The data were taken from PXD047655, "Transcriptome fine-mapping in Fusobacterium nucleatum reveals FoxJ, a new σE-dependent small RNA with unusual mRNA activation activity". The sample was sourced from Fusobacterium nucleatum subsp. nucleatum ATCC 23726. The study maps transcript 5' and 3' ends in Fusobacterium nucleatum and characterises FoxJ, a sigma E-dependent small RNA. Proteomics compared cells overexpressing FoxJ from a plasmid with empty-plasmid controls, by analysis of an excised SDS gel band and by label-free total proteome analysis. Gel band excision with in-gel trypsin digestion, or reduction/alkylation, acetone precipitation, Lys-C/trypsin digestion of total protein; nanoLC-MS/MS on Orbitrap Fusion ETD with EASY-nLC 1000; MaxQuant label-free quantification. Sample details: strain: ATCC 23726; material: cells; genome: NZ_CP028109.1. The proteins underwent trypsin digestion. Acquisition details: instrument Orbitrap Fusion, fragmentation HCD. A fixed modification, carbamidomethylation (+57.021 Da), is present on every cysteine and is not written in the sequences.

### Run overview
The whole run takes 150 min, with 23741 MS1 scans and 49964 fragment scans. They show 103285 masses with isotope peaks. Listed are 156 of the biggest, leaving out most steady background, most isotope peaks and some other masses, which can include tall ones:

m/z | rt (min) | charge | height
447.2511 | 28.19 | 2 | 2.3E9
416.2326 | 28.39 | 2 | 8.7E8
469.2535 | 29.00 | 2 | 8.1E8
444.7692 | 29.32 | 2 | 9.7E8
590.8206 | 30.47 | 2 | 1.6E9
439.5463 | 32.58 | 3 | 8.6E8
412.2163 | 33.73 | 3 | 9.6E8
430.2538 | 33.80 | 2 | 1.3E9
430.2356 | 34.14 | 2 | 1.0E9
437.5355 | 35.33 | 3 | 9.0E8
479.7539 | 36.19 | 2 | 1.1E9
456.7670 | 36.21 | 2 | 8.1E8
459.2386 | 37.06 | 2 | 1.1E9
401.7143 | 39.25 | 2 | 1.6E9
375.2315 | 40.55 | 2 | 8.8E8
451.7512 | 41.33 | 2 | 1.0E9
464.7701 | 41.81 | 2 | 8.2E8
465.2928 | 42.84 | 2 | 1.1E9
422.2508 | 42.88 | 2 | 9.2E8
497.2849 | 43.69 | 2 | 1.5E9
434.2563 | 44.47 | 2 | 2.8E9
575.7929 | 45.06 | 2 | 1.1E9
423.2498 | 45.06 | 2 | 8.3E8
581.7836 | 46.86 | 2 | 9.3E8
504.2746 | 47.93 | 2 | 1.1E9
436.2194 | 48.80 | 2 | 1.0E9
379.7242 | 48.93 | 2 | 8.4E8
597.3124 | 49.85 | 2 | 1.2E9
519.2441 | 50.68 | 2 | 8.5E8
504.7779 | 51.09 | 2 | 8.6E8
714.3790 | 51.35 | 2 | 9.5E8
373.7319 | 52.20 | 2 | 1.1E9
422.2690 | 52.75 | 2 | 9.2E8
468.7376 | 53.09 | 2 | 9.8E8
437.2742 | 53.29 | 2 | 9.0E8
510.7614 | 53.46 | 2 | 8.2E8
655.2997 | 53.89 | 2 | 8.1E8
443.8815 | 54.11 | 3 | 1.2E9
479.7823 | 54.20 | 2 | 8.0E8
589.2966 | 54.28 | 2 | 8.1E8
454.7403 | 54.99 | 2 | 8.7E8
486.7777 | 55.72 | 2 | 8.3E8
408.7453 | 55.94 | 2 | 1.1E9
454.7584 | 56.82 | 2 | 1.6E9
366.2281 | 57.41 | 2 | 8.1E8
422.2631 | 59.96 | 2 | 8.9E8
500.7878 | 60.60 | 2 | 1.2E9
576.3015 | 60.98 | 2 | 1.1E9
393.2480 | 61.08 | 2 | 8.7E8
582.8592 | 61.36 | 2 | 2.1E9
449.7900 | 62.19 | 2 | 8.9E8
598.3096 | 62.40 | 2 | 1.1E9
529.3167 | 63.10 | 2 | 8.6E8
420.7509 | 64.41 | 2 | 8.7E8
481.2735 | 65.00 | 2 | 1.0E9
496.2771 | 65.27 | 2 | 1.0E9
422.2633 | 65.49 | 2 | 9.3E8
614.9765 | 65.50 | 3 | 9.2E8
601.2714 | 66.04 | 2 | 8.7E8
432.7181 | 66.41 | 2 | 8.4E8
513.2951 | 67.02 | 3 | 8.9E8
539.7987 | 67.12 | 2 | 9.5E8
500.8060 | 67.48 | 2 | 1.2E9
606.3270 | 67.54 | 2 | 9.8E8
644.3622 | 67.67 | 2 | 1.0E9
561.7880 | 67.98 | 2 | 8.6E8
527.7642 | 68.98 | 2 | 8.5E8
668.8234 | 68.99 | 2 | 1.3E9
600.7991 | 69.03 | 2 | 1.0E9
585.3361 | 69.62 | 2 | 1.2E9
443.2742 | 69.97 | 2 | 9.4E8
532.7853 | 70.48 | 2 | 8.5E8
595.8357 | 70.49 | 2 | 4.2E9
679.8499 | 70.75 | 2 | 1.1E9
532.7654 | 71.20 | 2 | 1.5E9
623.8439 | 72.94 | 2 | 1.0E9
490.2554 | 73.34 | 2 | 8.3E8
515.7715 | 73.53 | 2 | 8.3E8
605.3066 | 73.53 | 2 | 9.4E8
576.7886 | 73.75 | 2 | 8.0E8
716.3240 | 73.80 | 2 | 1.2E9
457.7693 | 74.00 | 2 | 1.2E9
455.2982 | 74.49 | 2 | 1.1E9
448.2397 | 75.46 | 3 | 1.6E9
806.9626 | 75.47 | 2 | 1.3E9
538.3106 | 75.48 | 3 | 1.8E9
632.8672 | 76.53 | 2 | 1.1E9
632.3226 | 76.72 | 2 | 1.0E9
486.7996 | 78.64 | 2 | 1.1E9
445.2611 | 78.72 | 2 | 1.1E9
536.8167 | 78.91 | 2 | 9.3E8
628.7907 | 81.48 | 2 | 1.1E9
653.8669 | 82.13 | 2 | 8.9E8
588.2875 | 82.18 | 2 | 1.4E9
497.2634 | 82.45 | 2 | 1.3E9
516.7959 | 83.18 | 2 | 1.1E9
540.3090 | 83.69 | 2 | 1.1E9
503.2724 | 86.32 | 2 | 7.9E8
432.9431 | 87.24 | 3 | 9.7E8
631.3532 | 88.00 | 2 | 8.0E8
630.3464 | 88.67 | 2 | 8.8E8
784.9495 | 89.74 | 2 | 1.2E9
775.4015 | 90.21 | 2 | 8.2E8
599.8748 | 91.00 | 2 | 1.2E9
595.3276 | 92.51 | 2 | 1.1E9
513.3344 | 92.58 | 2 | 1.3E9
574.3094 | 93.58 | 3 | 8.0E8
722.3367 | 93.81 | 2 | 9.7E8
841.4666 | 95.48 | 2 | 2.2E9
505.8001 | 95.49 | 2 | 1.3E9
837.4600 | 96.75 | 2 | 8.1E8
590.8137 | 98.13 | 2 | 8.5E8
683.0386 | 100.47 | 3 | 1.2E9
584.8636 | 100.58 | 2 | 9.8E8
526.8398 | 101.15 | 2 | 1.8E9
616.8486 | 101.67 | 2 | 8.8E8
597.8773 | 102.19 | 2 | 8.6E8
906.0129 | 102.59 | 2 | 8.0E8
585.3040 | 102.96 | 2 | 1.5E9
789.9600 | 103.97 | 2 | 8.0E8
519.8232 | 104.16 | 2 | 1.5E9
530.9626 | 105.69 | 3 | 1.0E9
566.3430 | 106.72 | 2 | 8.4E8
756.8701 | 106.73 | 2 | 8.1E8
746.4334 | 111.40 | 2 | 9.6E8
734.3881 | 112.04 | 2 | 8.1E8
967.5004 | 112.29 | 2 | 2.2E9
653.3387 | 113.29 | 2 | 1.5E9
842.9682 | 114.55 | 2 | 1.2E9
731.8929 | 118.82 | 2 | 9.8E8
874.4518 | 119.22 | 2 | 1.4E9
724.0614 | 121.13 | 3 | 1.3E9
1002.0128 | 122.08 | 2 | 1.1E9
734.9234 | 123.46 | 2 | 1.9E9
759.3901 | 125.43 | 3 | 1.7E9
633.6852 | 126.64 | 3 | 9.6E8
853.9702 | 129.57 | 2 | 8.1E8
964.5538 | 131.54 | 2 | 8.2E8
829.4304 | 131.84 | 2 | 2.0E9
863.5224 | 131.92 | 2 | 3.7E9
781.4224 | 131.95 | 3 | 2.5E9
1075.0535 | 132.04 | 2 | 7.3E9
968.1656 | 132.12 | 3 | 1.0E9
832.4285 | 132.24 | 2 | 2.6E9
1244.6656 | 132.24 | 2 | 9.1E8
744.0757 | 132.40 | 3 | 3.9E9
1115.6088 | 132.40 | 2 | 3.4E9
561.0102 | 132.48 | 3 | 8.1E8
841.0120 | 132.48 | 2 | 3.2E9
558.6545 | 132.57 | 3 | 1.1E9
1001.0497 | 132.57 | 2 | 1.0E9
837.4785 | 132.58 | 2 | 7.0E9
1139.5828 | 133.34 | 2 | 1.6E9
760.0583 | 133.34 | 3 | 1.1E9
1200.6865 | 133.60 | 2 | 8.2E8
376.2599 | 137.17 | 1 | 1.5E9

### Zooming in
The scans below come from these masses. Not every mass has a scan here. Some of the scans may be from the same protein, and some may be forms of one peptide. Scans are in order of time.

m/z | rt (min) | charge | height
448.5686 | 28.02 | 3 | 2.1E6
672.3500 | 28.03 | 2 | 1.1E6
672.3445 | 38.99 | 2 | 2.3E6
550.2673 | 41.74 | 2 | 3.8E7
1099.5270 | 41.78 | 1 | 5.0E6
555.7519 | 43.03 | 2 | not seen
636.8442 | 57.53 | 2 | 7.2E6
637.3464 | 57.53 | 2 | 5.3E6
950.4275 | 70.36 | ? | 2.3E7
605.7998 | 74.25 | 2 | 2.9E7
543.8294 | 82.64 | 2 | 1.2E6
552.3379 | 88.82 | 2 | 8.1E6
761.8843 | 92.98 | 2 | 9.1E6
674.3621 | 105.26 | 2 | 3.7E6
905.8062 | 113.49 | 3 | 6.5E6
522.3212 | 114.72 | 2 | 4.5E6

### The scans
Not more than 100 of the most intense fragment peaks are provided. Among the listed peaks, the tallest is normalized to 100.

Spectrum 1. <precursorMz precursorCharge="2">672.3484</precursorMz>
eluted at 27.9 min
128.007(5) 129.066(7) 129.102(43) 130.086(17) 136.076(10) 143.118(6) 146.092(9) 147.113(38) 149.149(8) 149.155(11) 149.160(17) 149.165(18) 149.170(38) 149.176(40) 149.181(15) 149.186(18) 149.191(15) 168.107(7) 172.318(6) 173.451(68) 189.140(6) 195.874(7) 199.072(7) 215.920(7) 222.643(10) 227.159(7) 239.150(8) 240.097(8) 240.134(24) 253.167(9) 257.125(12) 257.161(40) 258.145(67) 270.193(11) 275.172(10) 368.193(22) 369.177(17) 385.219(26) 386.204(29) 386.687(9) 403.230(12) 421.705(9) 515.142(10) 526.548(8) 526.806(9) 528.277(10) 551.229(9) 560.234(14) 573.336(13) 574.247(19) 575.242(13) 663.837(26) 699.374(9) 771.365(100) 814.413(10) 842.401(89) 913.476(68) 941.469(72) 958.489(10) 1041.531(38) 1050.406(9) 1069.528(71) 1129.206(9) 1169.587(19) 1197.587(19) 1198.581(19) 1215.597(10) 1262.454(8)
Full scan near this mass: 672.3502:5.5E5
Explained peaks: y1-H2O at 129.102; y1-NH3 at 130.086; y1 at 147.113; b2-NH3 at 253.167; int. QQ at 257.125; y2-H2O at 257.161; y2-NH3 at 258.145; b2 at 270.193; y2 at 275.172; y3-H2O at 385.219; y3-NH3 at 386.204; y3 at 403.230; b7^2+ at 421.705; b4 at 528.277; y5 at 573.336; p-NH3^2+ at 663.837; b6 at 771.365; b7 at 842.401; a8 at 913.476; b8 at 941.469; a9 at 1041.531; b9 at 1069.528; a10 at 1169.587; b10 at 1197.587; b10 M+1 at 1198.581
Proposed peptide: IREEQN[+0.9840]AVQQK 0.98
Protein: Uncharacterized protein (HMPREF0397_0595, D5RBL0)

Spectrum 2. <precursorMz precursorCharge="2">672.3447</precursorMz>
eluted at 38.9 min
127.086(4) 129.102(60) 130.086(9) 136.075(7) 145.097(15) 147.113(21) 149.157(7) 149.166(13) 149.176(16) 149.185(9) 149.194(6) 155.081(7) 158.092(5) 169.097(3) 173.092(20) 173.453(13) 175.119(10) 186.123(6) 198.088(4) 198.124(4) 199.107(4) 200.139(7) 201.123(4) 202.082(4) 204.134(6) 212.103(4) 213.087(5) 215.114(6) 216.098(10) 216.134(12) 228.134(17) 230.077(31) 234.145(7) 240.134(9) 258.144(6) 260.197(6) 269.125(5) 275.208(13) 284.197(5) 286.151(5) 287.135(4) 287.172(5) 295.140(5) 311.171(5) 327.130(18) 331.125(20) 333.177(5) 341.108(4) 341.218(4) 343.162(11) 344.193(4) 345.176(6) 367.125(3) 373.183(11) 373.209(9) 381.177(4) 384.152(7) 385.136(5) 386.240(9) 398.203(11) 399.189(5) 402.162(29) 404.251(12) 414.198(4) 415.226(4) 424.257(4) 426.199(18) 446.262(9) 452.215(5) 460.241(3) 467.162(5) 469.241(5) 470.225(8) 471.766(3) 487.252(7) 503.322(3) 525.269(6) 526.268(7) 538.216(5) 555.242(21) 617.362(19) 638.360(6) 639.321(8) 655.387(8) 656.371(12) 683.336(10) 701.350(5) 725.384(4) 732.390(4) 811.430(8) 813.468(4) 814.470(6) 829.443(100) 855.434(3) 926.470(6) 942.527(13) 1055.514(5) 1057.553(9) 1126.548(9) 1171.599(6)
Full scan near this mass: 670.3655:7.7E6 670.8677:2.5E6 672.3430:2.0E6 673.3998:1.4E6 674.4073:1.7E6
Explained peaks: y1-H2O at 129.102; y1-NH3 at 130.086; a2 at 145.097; y1 at 147.113; b2-H2O at 155.081; b2 at 173.092; b3-H2O at 269.125; y2 at 275.208; b3 at 287.135; int. PDN at 327.130; int. TND at 331.125; int. NDL at 343.162; b4-H2O at 384.152; b4-NH3 at 385.136; y3-H2O at 386.240; b4 at 402.162; y3 at 404.251; y7^2+ at 415.226; int. PDNV at 426.199; y8^2+ at 471.766; y4 at 503.322; int. PDNVE at 555.242; y5 at 617.362; int. PDNVEK at 683.336; y6 at 732.390; y7-H2O at 811.430; y7 at 829.443; y8 at 942.527; y9 at 1057.553; y10 at 1171.599
Proposed peptide: ATNDLPDNVEKK 0.99
Protein: Uncharacterized protein (HMPREF0397_0595, D5RBL0)

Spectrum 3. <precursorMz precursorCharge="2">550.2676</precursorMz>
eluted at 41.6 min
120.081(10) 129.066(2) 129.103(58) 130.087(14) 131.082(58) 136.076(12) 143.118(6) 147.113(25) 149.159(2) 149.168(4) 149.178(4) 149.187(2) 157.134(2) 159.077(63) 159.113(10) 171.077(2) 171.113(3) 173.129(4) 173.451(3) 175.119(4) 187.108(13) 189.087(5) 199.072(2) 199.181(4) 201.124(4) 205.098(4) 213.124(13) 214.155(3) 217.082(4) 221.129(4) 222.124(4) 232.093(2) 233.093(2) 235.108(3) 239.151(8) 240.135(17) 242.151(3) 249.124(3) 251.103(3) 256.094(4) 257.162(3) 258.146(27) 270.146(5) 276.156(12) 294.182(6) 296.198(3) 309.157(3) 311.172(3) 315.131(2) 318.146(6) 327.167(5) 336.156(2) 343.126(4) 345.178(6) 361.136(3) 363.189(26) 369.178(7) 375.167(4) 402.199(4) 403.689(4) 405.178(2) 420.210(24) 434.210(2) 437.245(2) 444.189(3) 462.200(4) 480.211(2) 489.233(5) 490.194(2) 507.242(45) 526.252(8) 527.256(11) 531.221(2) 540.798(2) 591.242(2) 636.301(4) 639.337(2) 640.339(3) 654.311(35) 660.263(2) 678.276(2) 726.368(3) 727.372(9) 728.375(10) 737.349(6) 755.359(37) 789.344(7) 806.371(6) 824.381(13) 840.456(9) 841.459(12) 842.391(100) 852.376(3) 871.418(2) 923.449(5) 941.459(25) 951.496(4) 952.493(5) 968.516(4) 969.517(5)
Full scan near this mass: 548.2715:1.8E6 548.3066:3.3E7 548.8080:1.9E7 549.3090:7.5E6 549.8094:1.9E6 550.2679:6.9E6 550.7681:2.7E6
Explained peaks: imm F at 120.081; y1-H2O at 129.103; y1-NH3 at 130.087; a2 at 131.082; int. AV-CO at 143.118; y1 at 147.113; b2 at 159.077; int. VS-CO at 159.113; int. ST-H2O at 171.077; int. AV at 171.113; int. VS at 187.108; int. ST at 189.087; int. SE-H2O at 199.072; int. SE at 217.082; int. TF-CO at 221.129; int. SGS at 232.093; int. FS at 235.108; b3-H2O at 240.135; int. TF at 249.124; b3 at 258.146; y2 at 276.156; int. STF-H2O at 318.146; b4-H2O at 327.167; int. STF at 336.156; b4 at 345.178; int. SGSE at 361.136; y3 at 363.189; y7-H2O^2+ at 369.178; y4-H2O at 402.199; y4 at 420.210; y5-H2O at 489.233; y5 at 507.242; y6-H2O at 636.301; y6 at 654.311; b8 at 737.349; y7 at 755.359; b9-H2O at 806.371; b9 at 824.381; y8 at 842.391; y9-H2O at 923.449; y9 at 941.459
Proposed peptide: SAVSTFSGSEK 0.99
Protein: Uncharacterized protein (HMPREF0397_0595, D5RBL0)

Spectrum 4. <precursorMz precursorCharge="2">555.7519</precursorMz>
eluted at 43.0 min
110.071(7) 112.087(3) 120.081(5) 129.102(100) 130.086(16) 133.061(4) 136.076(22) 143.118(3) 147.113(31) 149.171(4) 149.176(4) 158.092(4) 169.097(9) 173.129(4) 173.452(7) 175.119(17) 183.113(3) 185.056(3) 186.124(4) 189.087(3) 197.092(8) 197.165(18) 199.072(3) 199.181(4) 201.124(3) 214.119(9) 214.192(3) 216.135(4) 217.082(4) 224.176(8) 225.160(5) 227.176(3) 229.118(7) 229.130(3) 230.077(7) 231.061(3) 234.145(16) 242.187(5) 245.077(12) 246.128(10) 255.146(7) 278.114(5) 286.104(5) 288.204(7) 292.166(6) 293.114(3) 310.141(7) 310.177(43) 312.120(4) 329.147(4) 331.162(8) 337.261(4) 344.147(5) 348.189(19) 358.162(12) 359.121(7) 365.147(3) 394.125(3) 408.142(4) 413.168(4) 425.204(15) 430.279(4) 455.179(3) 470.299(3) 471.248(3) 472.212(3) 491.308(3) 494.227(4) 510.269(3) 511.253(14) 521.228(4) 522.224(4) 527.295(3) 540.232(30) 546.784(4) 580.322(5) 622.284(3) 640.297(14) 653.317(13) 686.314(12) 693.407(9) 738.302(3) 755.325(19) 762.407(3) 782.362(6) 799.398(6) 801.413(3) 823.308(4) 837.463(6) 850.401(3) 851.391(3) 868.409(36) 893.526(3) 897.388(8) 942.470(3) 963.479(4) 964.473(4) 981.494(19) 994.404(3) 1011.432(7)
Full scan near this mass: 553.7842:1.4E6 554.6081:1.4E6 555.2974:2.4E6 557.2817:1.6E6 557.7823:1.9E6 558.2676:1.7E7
Explained peaks: y1-H2O at 129.102; y1-NH3 at 130.086; imm Y at 136.076; y1 at 147.113; a2 at 186.124; b2-NH3 at 197.092; b2 at 214.119; y2-H2O at 292.166; y2 at 310.177; b3-NH3 at 312.120; b3 at 329.147; int. IN[+0.9840]D at 344.147; int. DEI at 358.162; int. NDE at 359.121; int. N[+0.9840]DY at 394.125; y3 at 425.204; y4-H2O at 522.224; y4 at 540.232; y5 at 653.317; y6 at 782.362; y7 at 897.388; y8-NH3 at 994.404; y8 at 1011.432
Proposed peptide: VNDEIN[+0.9840]DYK 0.99
Protein: Uncharacterized protein (HMPREF0397_0595, D5RBL0)

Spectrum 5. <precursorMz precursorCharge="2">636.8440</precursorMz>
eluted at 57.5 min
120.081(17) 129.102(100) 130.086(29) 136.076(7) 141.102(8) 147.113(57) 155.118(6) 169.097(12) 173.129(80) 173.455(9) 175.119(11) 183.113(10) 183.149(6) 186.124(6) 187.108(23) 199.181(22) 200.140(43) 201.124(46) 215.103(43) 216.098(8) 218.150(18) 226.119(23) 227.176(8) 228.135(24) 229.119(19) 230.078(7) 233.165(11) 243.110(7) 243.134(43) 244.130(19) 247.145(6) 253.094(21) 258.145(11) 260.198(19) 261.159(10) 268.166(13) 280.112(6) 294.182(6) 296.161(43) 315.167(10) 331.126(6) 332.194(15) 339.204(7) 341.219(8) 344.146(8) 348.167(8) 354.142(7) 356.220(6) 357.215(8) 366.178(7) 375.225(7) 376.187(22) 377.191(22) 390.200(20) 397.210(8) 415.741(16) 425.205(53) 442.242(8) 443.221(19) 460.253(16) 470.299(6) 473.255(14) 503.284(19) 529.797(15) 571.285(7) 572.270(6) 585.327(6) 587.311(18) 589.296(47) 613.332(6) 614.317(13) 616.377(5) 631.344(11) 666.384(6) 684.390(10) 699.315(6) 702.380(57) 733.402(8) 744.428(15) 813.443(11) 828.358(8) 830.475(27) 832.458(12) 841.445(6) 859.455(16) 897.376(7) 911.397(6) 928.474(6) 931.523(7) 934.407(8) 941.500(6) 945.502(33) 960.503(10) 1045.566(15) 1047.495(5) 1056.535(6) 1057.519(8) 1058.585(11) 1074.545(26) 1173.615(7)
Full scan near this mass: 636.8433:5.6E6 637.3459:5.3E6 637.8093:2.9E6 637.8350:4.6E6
Explained peaks: y1-H2O at 129.102; y1-NH3 at 130.086; y1 at 147.113; a2 at 187.108; y2-H2O at 200.140; y2-NH3 at 201.124; b2 at 215.103; y2 at 218.150; y3-NH3 at 315.167; y3 at 332.194; int. DLD at 344.146; int. LDK at 357.215; y7^2+ at 415.741; b4-H2O at 425.205; y4-H2O at 442.242; y4 at 460.253; int. LDKI at 470.299; y8^2+ at 473.255; y9^2+ at 529.797; y5-H2O at 571.285; y5-NH3 at 572.270; y10^2+ at 587.311; y5 at 589.296; b6-H2O at 666.384; b6 at 684.390; y6 at 702.380; b7 at 813.443; y7 at 830.475; y8-NH3 at 928.474; b8 at 941.500; y8 at 945.502; y9 at 1058.585; y10 at 1173.615
Proposed peptide: VDLDKIEQNAK 0.99
Protein: Uncharacterized protein (HMPREF0397_0595, D5RBL0)

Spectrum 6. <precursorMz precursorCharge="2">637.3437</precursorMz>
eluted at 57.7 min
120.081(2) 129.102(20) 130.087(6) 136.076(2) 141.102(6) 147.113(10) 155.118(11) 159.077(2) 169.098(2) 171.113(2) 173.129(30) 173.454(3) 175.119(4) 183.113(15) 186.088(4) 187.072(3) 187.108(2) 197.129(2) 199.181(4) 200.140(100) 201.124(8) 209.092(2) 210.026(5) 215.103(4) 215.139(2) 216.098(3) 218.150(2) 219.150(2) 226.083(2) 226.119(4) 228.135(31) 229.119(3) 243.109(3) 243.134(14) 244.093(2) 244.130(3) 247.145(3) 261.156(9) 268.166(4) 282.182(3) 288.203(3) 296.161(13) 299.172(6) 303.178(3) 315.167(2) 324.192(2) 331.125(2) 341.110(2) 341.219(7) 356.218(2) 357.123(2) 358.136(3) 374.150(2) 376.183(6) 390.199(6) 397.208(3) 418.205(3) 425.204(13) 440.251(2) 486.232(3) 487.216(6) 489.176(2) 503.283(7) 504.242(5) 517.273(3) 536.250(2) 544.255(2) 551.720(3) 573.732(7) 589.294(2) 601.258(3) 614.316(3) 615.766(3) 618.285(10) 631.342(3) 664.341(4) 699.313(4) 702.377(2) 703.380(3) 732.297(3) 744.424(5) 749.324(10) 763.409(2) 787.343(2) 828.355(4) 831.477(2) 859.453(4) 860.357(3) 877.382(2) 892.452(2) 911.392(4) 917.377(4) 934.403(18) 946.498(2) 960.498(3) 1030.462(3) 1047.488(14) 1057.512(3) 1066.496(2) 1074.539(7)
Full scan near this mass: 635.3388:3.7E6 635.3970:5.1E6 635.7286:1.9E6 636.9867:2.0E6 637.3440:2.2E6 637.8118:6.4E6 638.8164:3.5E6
Explained peaks: y1-H2O at 129.102; y1-NH3 at 130.087; y1 at 147.113; a2 at 187.108; y2-H2O at 200.140; y2-NH3 at 201.124; b2 at 215.103; y2 at 218.150; y3-NH3 at 315.167; b4-H2O at 425.204; y5 at 589.294; y6 at 702.377; y6 M+1 at 703.380
Proposed peptide: VDLDKIEQNAK at M+1 0.60 / DMAVIIQDQLK 0.15
Protein: Uncharacterized protein (HMPREF0397_0595, D5RBL0), if the peptide is right

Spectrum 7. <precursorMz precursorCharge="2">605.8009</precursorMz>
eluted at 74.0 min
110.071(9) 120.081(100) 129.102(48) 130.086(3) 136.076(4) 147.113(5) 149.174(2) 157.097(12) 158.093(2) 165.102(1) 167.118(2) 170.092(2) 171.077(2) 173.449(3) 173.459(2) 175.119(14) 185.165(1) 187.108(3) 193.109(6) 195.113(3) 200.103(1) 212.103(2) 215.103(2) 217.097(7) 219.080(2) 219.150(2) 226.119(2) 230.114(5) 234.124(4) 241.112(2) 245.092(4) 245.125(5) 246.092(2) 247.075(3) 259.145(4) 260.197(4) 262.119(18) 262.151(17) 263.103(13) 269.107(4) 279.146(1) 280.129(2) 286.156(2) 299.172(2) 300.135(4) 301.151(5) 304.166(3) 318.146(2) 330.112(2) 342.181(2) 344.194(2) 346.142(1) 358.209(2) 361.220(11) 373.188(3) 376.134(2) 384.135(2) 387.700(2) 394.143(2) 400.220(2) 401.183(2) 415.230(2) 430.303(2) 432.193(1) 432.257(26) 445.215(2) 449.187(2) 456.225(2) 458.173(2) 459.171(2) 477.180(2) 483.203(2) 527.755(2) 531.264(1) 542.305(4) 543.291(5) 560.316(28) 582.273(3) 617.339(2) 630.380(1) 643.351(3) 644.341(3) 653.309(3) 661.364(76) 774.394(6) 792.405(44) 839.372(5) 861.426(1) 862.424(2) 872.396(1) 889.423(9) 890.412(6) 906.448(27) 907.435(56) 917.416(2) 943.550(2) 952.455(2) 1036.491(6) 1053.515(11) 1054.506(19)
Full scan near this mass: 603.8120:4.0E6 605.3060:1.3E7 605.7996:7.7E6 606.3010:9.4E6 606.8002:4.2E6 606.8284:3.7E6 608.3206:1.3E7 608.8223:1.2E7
Explained peaks: -
Proposed peptide: not identified
Some peaks fit a peptide that may have been co-isolated: GVFNMTQAVSR, 2+, precursor 605.31. Ions: b2 at 157.097; y1 at 175.119; y2 at 262.151; b3 at 304.166; y3 at 361.220; y4 at 432.257; y5 at 560.316; y6 at 661.364; y7 at 792.405; y8 at 906.448; y9 at 1053.515

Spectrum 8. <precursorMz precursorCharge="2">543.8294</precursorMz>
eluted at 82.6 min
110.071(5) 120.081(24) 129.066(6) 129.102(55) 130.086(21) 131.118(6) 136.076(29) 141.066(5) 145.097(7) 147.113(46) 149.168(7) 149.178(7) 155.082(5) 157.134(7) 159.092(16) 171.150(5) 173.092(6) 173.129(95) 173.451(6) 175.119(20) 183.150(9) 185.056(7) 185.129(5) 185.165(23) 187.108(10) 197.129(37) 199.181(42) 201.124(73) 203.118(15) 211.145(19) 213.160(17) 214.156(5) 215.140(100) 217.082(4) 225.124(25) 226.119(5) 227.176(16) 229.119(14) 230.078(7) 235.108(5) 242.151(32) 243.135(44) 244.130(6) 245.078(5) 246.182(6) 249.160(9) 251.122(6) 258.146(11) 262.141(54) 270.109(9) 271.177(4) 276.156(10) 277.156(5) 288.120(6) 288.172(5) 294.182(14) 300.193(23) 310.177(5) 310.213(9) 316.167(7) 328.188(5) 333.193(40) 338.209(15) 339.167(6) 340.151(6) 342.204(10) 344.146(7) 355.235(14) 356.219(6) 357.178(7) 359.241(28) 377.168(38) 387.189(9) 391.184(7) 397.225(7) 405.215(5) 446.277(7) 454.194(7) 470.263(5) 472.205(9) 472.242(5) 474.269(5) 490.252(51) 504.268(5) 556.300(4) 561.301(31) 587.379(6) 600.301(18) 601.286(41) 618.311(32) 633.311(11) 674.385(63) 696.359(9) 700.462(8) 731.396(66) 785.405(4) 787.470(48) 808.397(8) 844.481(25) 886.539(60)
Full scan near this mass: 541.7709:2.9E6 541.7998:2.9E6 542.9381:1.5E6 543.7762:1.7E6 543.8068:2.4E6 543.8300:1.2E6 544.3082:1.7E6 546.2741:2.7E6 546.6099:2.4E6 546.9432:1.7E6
Explained peaks: a2 at 173.129; y1 at 175.119; b2 at 201.124; y2-NH3 at 271.177; b3 at 300.193; y3 at 359.241; int. ISDA at 387.189; y4 at 474.269; y5 at 561.301; y6 at 674.385; y7 at 787.470; y8 at 886.539
Proposed peptide: TVVIISDALR 0.98
Protein: TIGR02687 family protein (HMPREF0397_1327, D5RDP2)

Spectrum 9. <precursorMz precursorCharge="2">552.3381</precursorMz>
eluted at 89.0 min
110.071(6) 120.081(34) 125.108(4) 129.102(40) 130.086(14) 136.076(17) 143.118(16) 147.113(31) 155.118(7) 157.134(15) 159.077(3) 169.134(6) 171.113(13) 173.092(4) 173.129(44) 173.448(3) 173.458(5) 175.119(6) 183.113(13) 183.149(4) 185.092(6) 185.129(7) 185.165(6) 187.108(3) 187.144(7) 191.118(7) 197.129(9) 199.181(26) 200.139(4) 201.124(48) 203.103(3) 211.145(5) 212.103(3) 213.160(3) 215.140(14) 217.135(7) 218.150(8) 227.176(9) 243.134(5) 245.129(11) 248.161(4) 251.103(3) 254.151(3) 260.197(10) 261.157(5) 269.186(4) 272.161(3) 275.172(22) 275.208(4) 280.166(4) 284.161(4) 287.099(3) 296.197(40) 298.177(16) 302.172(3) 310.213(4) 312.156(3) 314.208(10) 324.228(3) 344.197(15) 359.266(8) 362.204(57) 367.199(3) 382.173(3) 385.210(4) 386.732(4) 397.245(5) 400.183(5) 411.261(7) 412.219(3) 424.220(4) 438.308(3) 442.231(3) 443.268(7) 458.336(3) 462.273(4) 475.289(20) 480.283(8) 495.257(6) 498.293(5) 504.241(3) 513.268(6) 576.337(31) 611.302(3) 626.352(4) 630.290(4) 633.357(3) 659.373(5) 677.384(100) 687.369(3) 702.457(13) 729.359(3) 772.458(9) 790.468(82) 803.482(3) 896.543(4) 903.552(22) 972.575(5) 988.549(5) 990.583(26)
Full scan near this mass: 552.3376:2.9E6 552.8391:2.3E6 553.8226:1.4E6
Explained peaks: y1-H2O at 129.102; y1-NH3 at 130.086; y1 at 147.113; a2 at 173.129; b2-H2O at 183.113; int. TT-H2O at 185.092; int. LT-CO at 187.144; int. LT-H2O at 197.129; int. IL-CO at 199.181; y2-H2O at 200.139; b2 at 201.124; int. TT at 203.103; int. LT at 215.140; y2 at 218.150; int. IL at 227.176; y3 at 275.172; int. TIS-H2O at 284.161; b3-H2O at 296.197; int. TIS at 302.172; b3 at 314.208; y4-H2O at 344.197; y4 at 362.204; y8-H2O^2+ at 386.732; y5 at 475.289; y6 at 576.337; y7-H2O at 659.373; y7 at 677.384; y8-H2O at 772.458; y8 at 790.468; y9 at 903.552; y10-H2O at 972.575; y10 at 990.583
Proposed peptide: LSILTTISGAK 0.99
Protein: TIGR02687 family protein (HMPREF0397_1327, D5RDP2)

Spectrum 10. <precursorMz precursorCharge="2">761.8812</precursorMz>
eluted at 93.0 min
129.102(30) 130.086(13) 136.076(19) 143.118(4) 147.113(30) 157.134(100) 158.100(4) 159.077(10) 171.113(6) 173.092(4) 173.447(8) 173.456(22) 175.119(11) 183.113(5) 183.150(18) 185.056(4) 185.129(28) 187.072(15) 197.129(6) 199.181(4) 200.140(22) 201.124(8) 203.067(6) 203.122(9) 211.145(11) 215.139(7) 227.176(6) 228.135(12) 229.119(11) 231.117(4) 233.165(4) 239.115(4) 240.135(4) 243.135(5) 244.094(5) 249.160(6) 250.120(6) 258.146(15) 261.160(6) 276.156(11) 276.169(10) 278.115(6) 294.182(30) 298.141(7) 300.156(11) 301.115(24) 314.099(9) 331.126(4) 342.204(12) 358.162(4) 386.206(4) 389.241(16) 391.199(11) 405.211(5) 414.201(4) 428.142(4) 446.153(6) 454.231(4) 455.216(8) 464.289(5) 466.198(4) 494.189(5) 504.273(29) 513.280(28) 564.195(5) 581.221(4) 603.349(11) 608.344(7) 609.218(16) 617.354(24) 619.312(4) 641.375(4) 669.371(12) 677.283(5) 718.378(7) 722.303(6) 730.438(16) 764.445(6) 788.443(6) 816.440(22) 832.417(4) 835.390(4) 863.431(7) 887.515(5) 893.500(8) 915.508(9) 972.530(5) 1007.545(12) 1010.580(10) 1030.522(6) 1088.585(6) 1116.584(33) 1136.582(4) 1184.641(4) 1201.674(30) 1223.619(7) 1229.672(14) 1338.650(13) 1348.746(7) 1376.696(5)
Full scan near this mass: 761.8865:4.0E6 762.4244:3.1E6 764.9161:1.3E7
Explained peaks: y1-H2O at 129.102; y1-NH3 at 130.086; imm Y at 136.076; y1 at 147.113; a2 at 157.134; b2 at 185.129; y2-H2O at 258.146; y2 at 276.156; b3 at 300.156; int. SEN at 331.126; int. LLD at 342.204; int. DIE at 358.162; y3 at 389.241; int. NYL at 391.199; int. DSEN at 446.153; int. SENY at 494.189; y4 at 504.273; y5 at 617.354; y6 at 730.438; y7 at 893.500; y8 at 1007.545; y9 at 1136.582; y10 at 1223.619; y11 at 1338.650
Proposed peptide: AIDSENYLLDIEK 0.90
Protein: TIGR02687 family protein (HMPREF0397_1327, D5RDP2)
Likely co-fragmented peptide: RLGADGVFVGSGIFK, 2+, precursor 761.92. Ions: y2 at 294.182; y4 at 464.289; b5 at 513.280; y6 at 608.344; b7 at 669.371; b8 at 816.440; b9 at 915.508; b10 at 972.530; b12 at 1116.584; b13 at 1229.672

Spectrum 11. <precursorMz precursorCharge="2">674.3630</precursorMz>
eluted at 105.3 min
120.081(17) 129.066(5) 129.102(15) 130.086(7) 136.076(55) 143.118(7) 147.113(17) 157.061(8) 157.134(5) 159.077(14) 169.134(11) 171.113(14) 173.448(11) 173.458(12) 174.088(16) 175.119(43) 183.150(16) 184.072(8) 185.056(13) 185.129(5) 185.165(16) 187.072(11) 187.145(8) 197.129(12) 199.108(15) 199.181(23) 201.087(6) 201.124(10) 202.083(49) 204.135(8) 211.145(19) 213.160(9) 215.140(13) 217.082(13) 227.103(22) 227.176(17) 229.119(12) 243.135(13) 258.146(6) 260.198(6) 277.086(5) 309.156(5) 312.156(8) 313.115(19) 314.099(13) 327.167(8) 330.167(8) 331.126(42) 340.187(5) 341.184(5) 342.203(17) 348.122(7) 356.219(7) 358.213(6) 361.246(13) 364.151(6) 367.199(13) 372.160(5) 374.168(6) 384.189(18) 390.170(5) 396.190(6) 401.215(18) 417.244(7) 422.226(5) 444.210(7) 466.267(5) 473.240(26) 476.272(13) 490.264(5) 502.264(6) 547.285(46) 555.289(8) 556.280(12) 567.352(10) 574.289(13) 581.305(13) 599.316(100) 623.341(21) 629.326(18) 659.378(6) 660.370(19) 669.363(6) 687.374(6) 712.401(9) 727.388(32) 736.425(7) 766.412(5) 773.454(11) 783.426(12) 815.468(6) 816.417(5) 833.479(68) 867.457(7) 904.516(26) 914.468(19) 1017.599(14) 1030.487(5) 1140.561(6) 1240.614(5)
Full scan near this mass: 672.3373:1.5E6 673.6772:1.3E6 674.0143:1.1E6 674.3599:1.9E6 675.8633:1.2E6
Explained peaks: imm F at 120.081; y1-H2O at 129.102; y1-NH3 at 130.086; y1 at 147.113; a2 at 174.088; b2-H2O at 184.072; b2-NH3 at 185.056; b2 at 202.083; y2 at 260.198; int. SEL-H2O at 312.156; b3-H2O at 313.115; b3-NH3 at 314.099; int. SEL at 330.167; b3 at 331.126; int. PLF at 358.213; y3 at 361.246; int. FDT at 364.151; y7^2+ at 417.244; b4 at 444.210; int. PLFD at 473.240; y4 at 476.272; int. PLFDT at 574.289; y5 at 623.341; int. PLFDTL at 687.374; y6 at 736.425; y7-H2O at 815.468; y7 at 833.479; y8 at 904.516; y9 at 1017.599
Proposed peptide: NSELAPLFDTLK 0.99
Protein: TIGR02687 family protein (HMPREF0397_1327, D5RDP2)
Likely co-fragmented peptide: ILELM[+15.9949]EAVDNYIPTPER, 3+, precursor 673.68. Ions: y1 at 175.119; b2 at 227.176; b3 at 356.219; y3 at 401.215; y4 at 502.264; y5 at 599.316; y6 at 712.401; b7 at 816.417

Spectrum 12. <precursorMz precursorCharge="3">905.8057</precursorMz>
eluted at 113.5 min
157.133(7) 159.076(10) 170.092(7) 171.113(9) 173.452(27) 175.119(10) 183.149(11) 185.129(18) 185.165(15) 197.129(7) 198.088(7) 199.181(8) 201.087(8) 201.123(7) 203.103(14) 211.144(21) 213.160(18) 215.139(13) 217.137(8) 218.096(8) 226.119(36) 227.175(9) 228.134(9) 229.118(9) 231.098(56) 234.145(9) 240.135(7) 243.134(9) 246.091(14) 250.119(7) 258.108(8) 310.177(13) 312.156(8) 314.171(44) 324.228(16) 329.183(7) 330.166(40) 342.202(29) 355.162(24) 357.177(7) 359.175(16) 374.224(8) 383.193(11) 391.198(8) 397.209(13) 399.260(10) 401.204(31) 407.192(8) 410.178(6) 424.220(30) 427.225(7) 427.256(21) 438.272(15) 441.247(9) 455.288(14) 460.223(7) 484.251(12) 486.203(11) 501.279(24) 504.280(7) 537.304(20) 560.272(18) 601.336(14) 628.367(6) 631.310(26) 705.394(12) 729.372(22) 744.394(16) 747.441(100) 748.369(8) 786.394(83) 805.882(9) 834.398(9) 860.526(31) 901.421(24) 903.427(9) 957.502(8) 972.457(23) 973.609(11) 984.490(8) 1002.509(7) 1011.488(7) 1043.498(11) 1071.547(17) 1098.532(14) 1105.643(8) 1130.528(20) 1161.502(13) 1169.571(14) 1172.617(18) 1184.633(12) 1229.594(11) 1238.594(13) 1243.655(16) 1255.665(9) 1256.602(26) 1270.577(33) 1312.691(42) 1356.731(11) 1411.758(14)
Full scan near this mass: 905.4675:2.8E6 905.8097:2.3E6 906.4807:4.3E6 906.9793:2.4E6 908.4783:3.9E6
Explained peaks: b2 at 159.076; b3-H2O at 198.088; y2 at 310.177; int. IIP at 324.228; int. PQE at 355.162; y6^2+ at 374.224; int. INY at 391.198; y3-NH3 at 407.192; y3 at 424.220; int. PLIN at 438.272; int. PQEM at 486.203; int. LINY at 504.280; y4 at 537.304; int. PLINY at 601.336; y6 at 747.441; b8 at 748.369; b17^2+ at 805.882; y7 at 860.526; y8 at 973.609; b10 at 984.490; b12 at 1098.532; b13 at 1169.571; b14-H2O at 1238.594; b14 at 1256.602
Proposed peptide: ASGSGLQFVHGGASPQEMIIPLINYK at M+1 0.99
Protein: TIGR02687 family protein (HMPREF0397_1327, D5RDP2)

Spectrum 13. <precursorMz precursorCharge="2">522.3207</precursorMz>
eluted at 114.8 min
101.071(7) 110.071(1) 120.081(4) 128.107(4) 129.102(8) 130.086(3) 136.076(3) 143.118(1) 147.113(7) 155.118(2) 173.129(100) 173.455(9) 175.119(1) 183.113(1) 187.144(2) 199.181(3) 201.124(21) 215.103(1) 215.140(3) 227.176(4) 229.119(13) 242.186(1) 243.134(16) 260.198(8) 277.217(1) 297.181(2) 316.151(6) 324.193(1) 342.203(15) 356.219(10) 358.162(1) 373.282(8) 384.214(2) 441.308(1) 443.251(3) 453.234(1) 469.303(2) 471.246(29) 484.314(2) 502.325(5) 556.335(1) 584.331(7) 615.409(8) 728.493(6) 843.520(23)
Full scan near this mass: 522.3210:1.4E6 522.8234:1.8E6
Explained peaks: y1-H2O at 129.102; y1-NH3 at 130.086; y1 at 147.113; a2 at 173.129; b2-H2O at 183.113; int. IL-CO at 199.181; b2 at 201.124; int. VD at 215.103; int. LE-CO at 215.140; int. IL at 227.176; int. DI at 229.119; y2-H2O at 242.186; int. LE at 243.134; y2 at 260.198; b3 at 316.151; int. DIL at 342.203; int. ILE at 356.219; y3 at 373.282; int. ILEI at 469.303; int. DILE at 471.246; y4-H2O at 484.314; y4 at 502.325; y5 at 615.409; y6 at 728.493; y7 at 843.520
Proposed peptide: TVDILEILK 0.99
Protein: TIGR02687 family protein (HMPREF0397_1327, D5RDP2)

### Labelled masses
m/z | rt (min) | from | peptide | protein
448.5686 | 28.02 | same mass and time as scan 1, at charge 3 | IREEQN[+0.9840]AVQQK | Uncharacterized protein (D5RBL0)
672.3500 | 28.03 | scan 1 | IREEQN[+0.9840]AVQQK | Uncharacterized protein (D5RBL0)
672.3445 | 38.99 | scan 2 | ATNDLPDNVEKK | Uncharacterized protein (D5RBL0)
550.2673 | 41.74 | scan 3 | SAVSTFSGSEK | Uncharacterized protein (D5RBL0)
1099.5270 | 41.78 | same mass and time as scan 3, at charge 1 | SAVSTFSGSEK | Uncharacterized protein (D5RBL0)
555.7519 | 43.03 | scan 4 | VNDEIN[+0.9840]DYK | Uncharacterized protein (D5RBL0)
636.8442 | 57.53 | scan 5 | VDLDKIEQNAK | Uncharacterized protein (D5RBL0)
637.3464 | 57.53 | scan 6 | VDLDKIEQNAK at M+1 (uncertain) | Uncharacterized protein (D5RBL0), if the peptide is right
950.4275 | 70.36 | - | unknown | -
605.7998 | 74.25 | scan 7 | unknown | -
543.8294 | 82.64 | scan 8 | TVVIISDALR | TIGR02687 family protein (D5RDP2)
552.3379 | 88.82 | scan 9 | LSILTTISGAK | TIGR02687 family protein (D5RDP2)
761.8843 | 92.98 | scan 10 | AIDSENYLLDIEK | TIGR02687 family protein (D5RDP2)
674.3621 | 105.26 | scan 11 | NSELAPLFDTLK | TIGR02687 family protein (D5RDP2)
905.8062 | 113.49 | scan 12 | ASGSGLQFVHGGASPQEMIIPLINYK at M+1 | TIGR02687 family protein (D5RDP2)
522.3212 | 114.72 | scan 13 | TVDILEILK | TIGR02687 family protein (D5RDP2)

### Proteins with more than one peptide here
- Scans 1, 2, 3, 4 and 5: 5 peptides of Uncharacterized protein (HMPREF0397_0595, D5RBL0). These scans cover residues 19-30, 33-43, 93-101, 107-117 and 141-151 of its 177 residues. Scan 6 may belong here too.
- Scans 8, 9, 10, 11, 12 and 13: 6 peptides of TIGR02687 family protein (HMPREF0397_1327, D5RDP2). These scans cover residues 93-105, 168-187, 406-417, 464-473 and 693-718 of its 837 residues.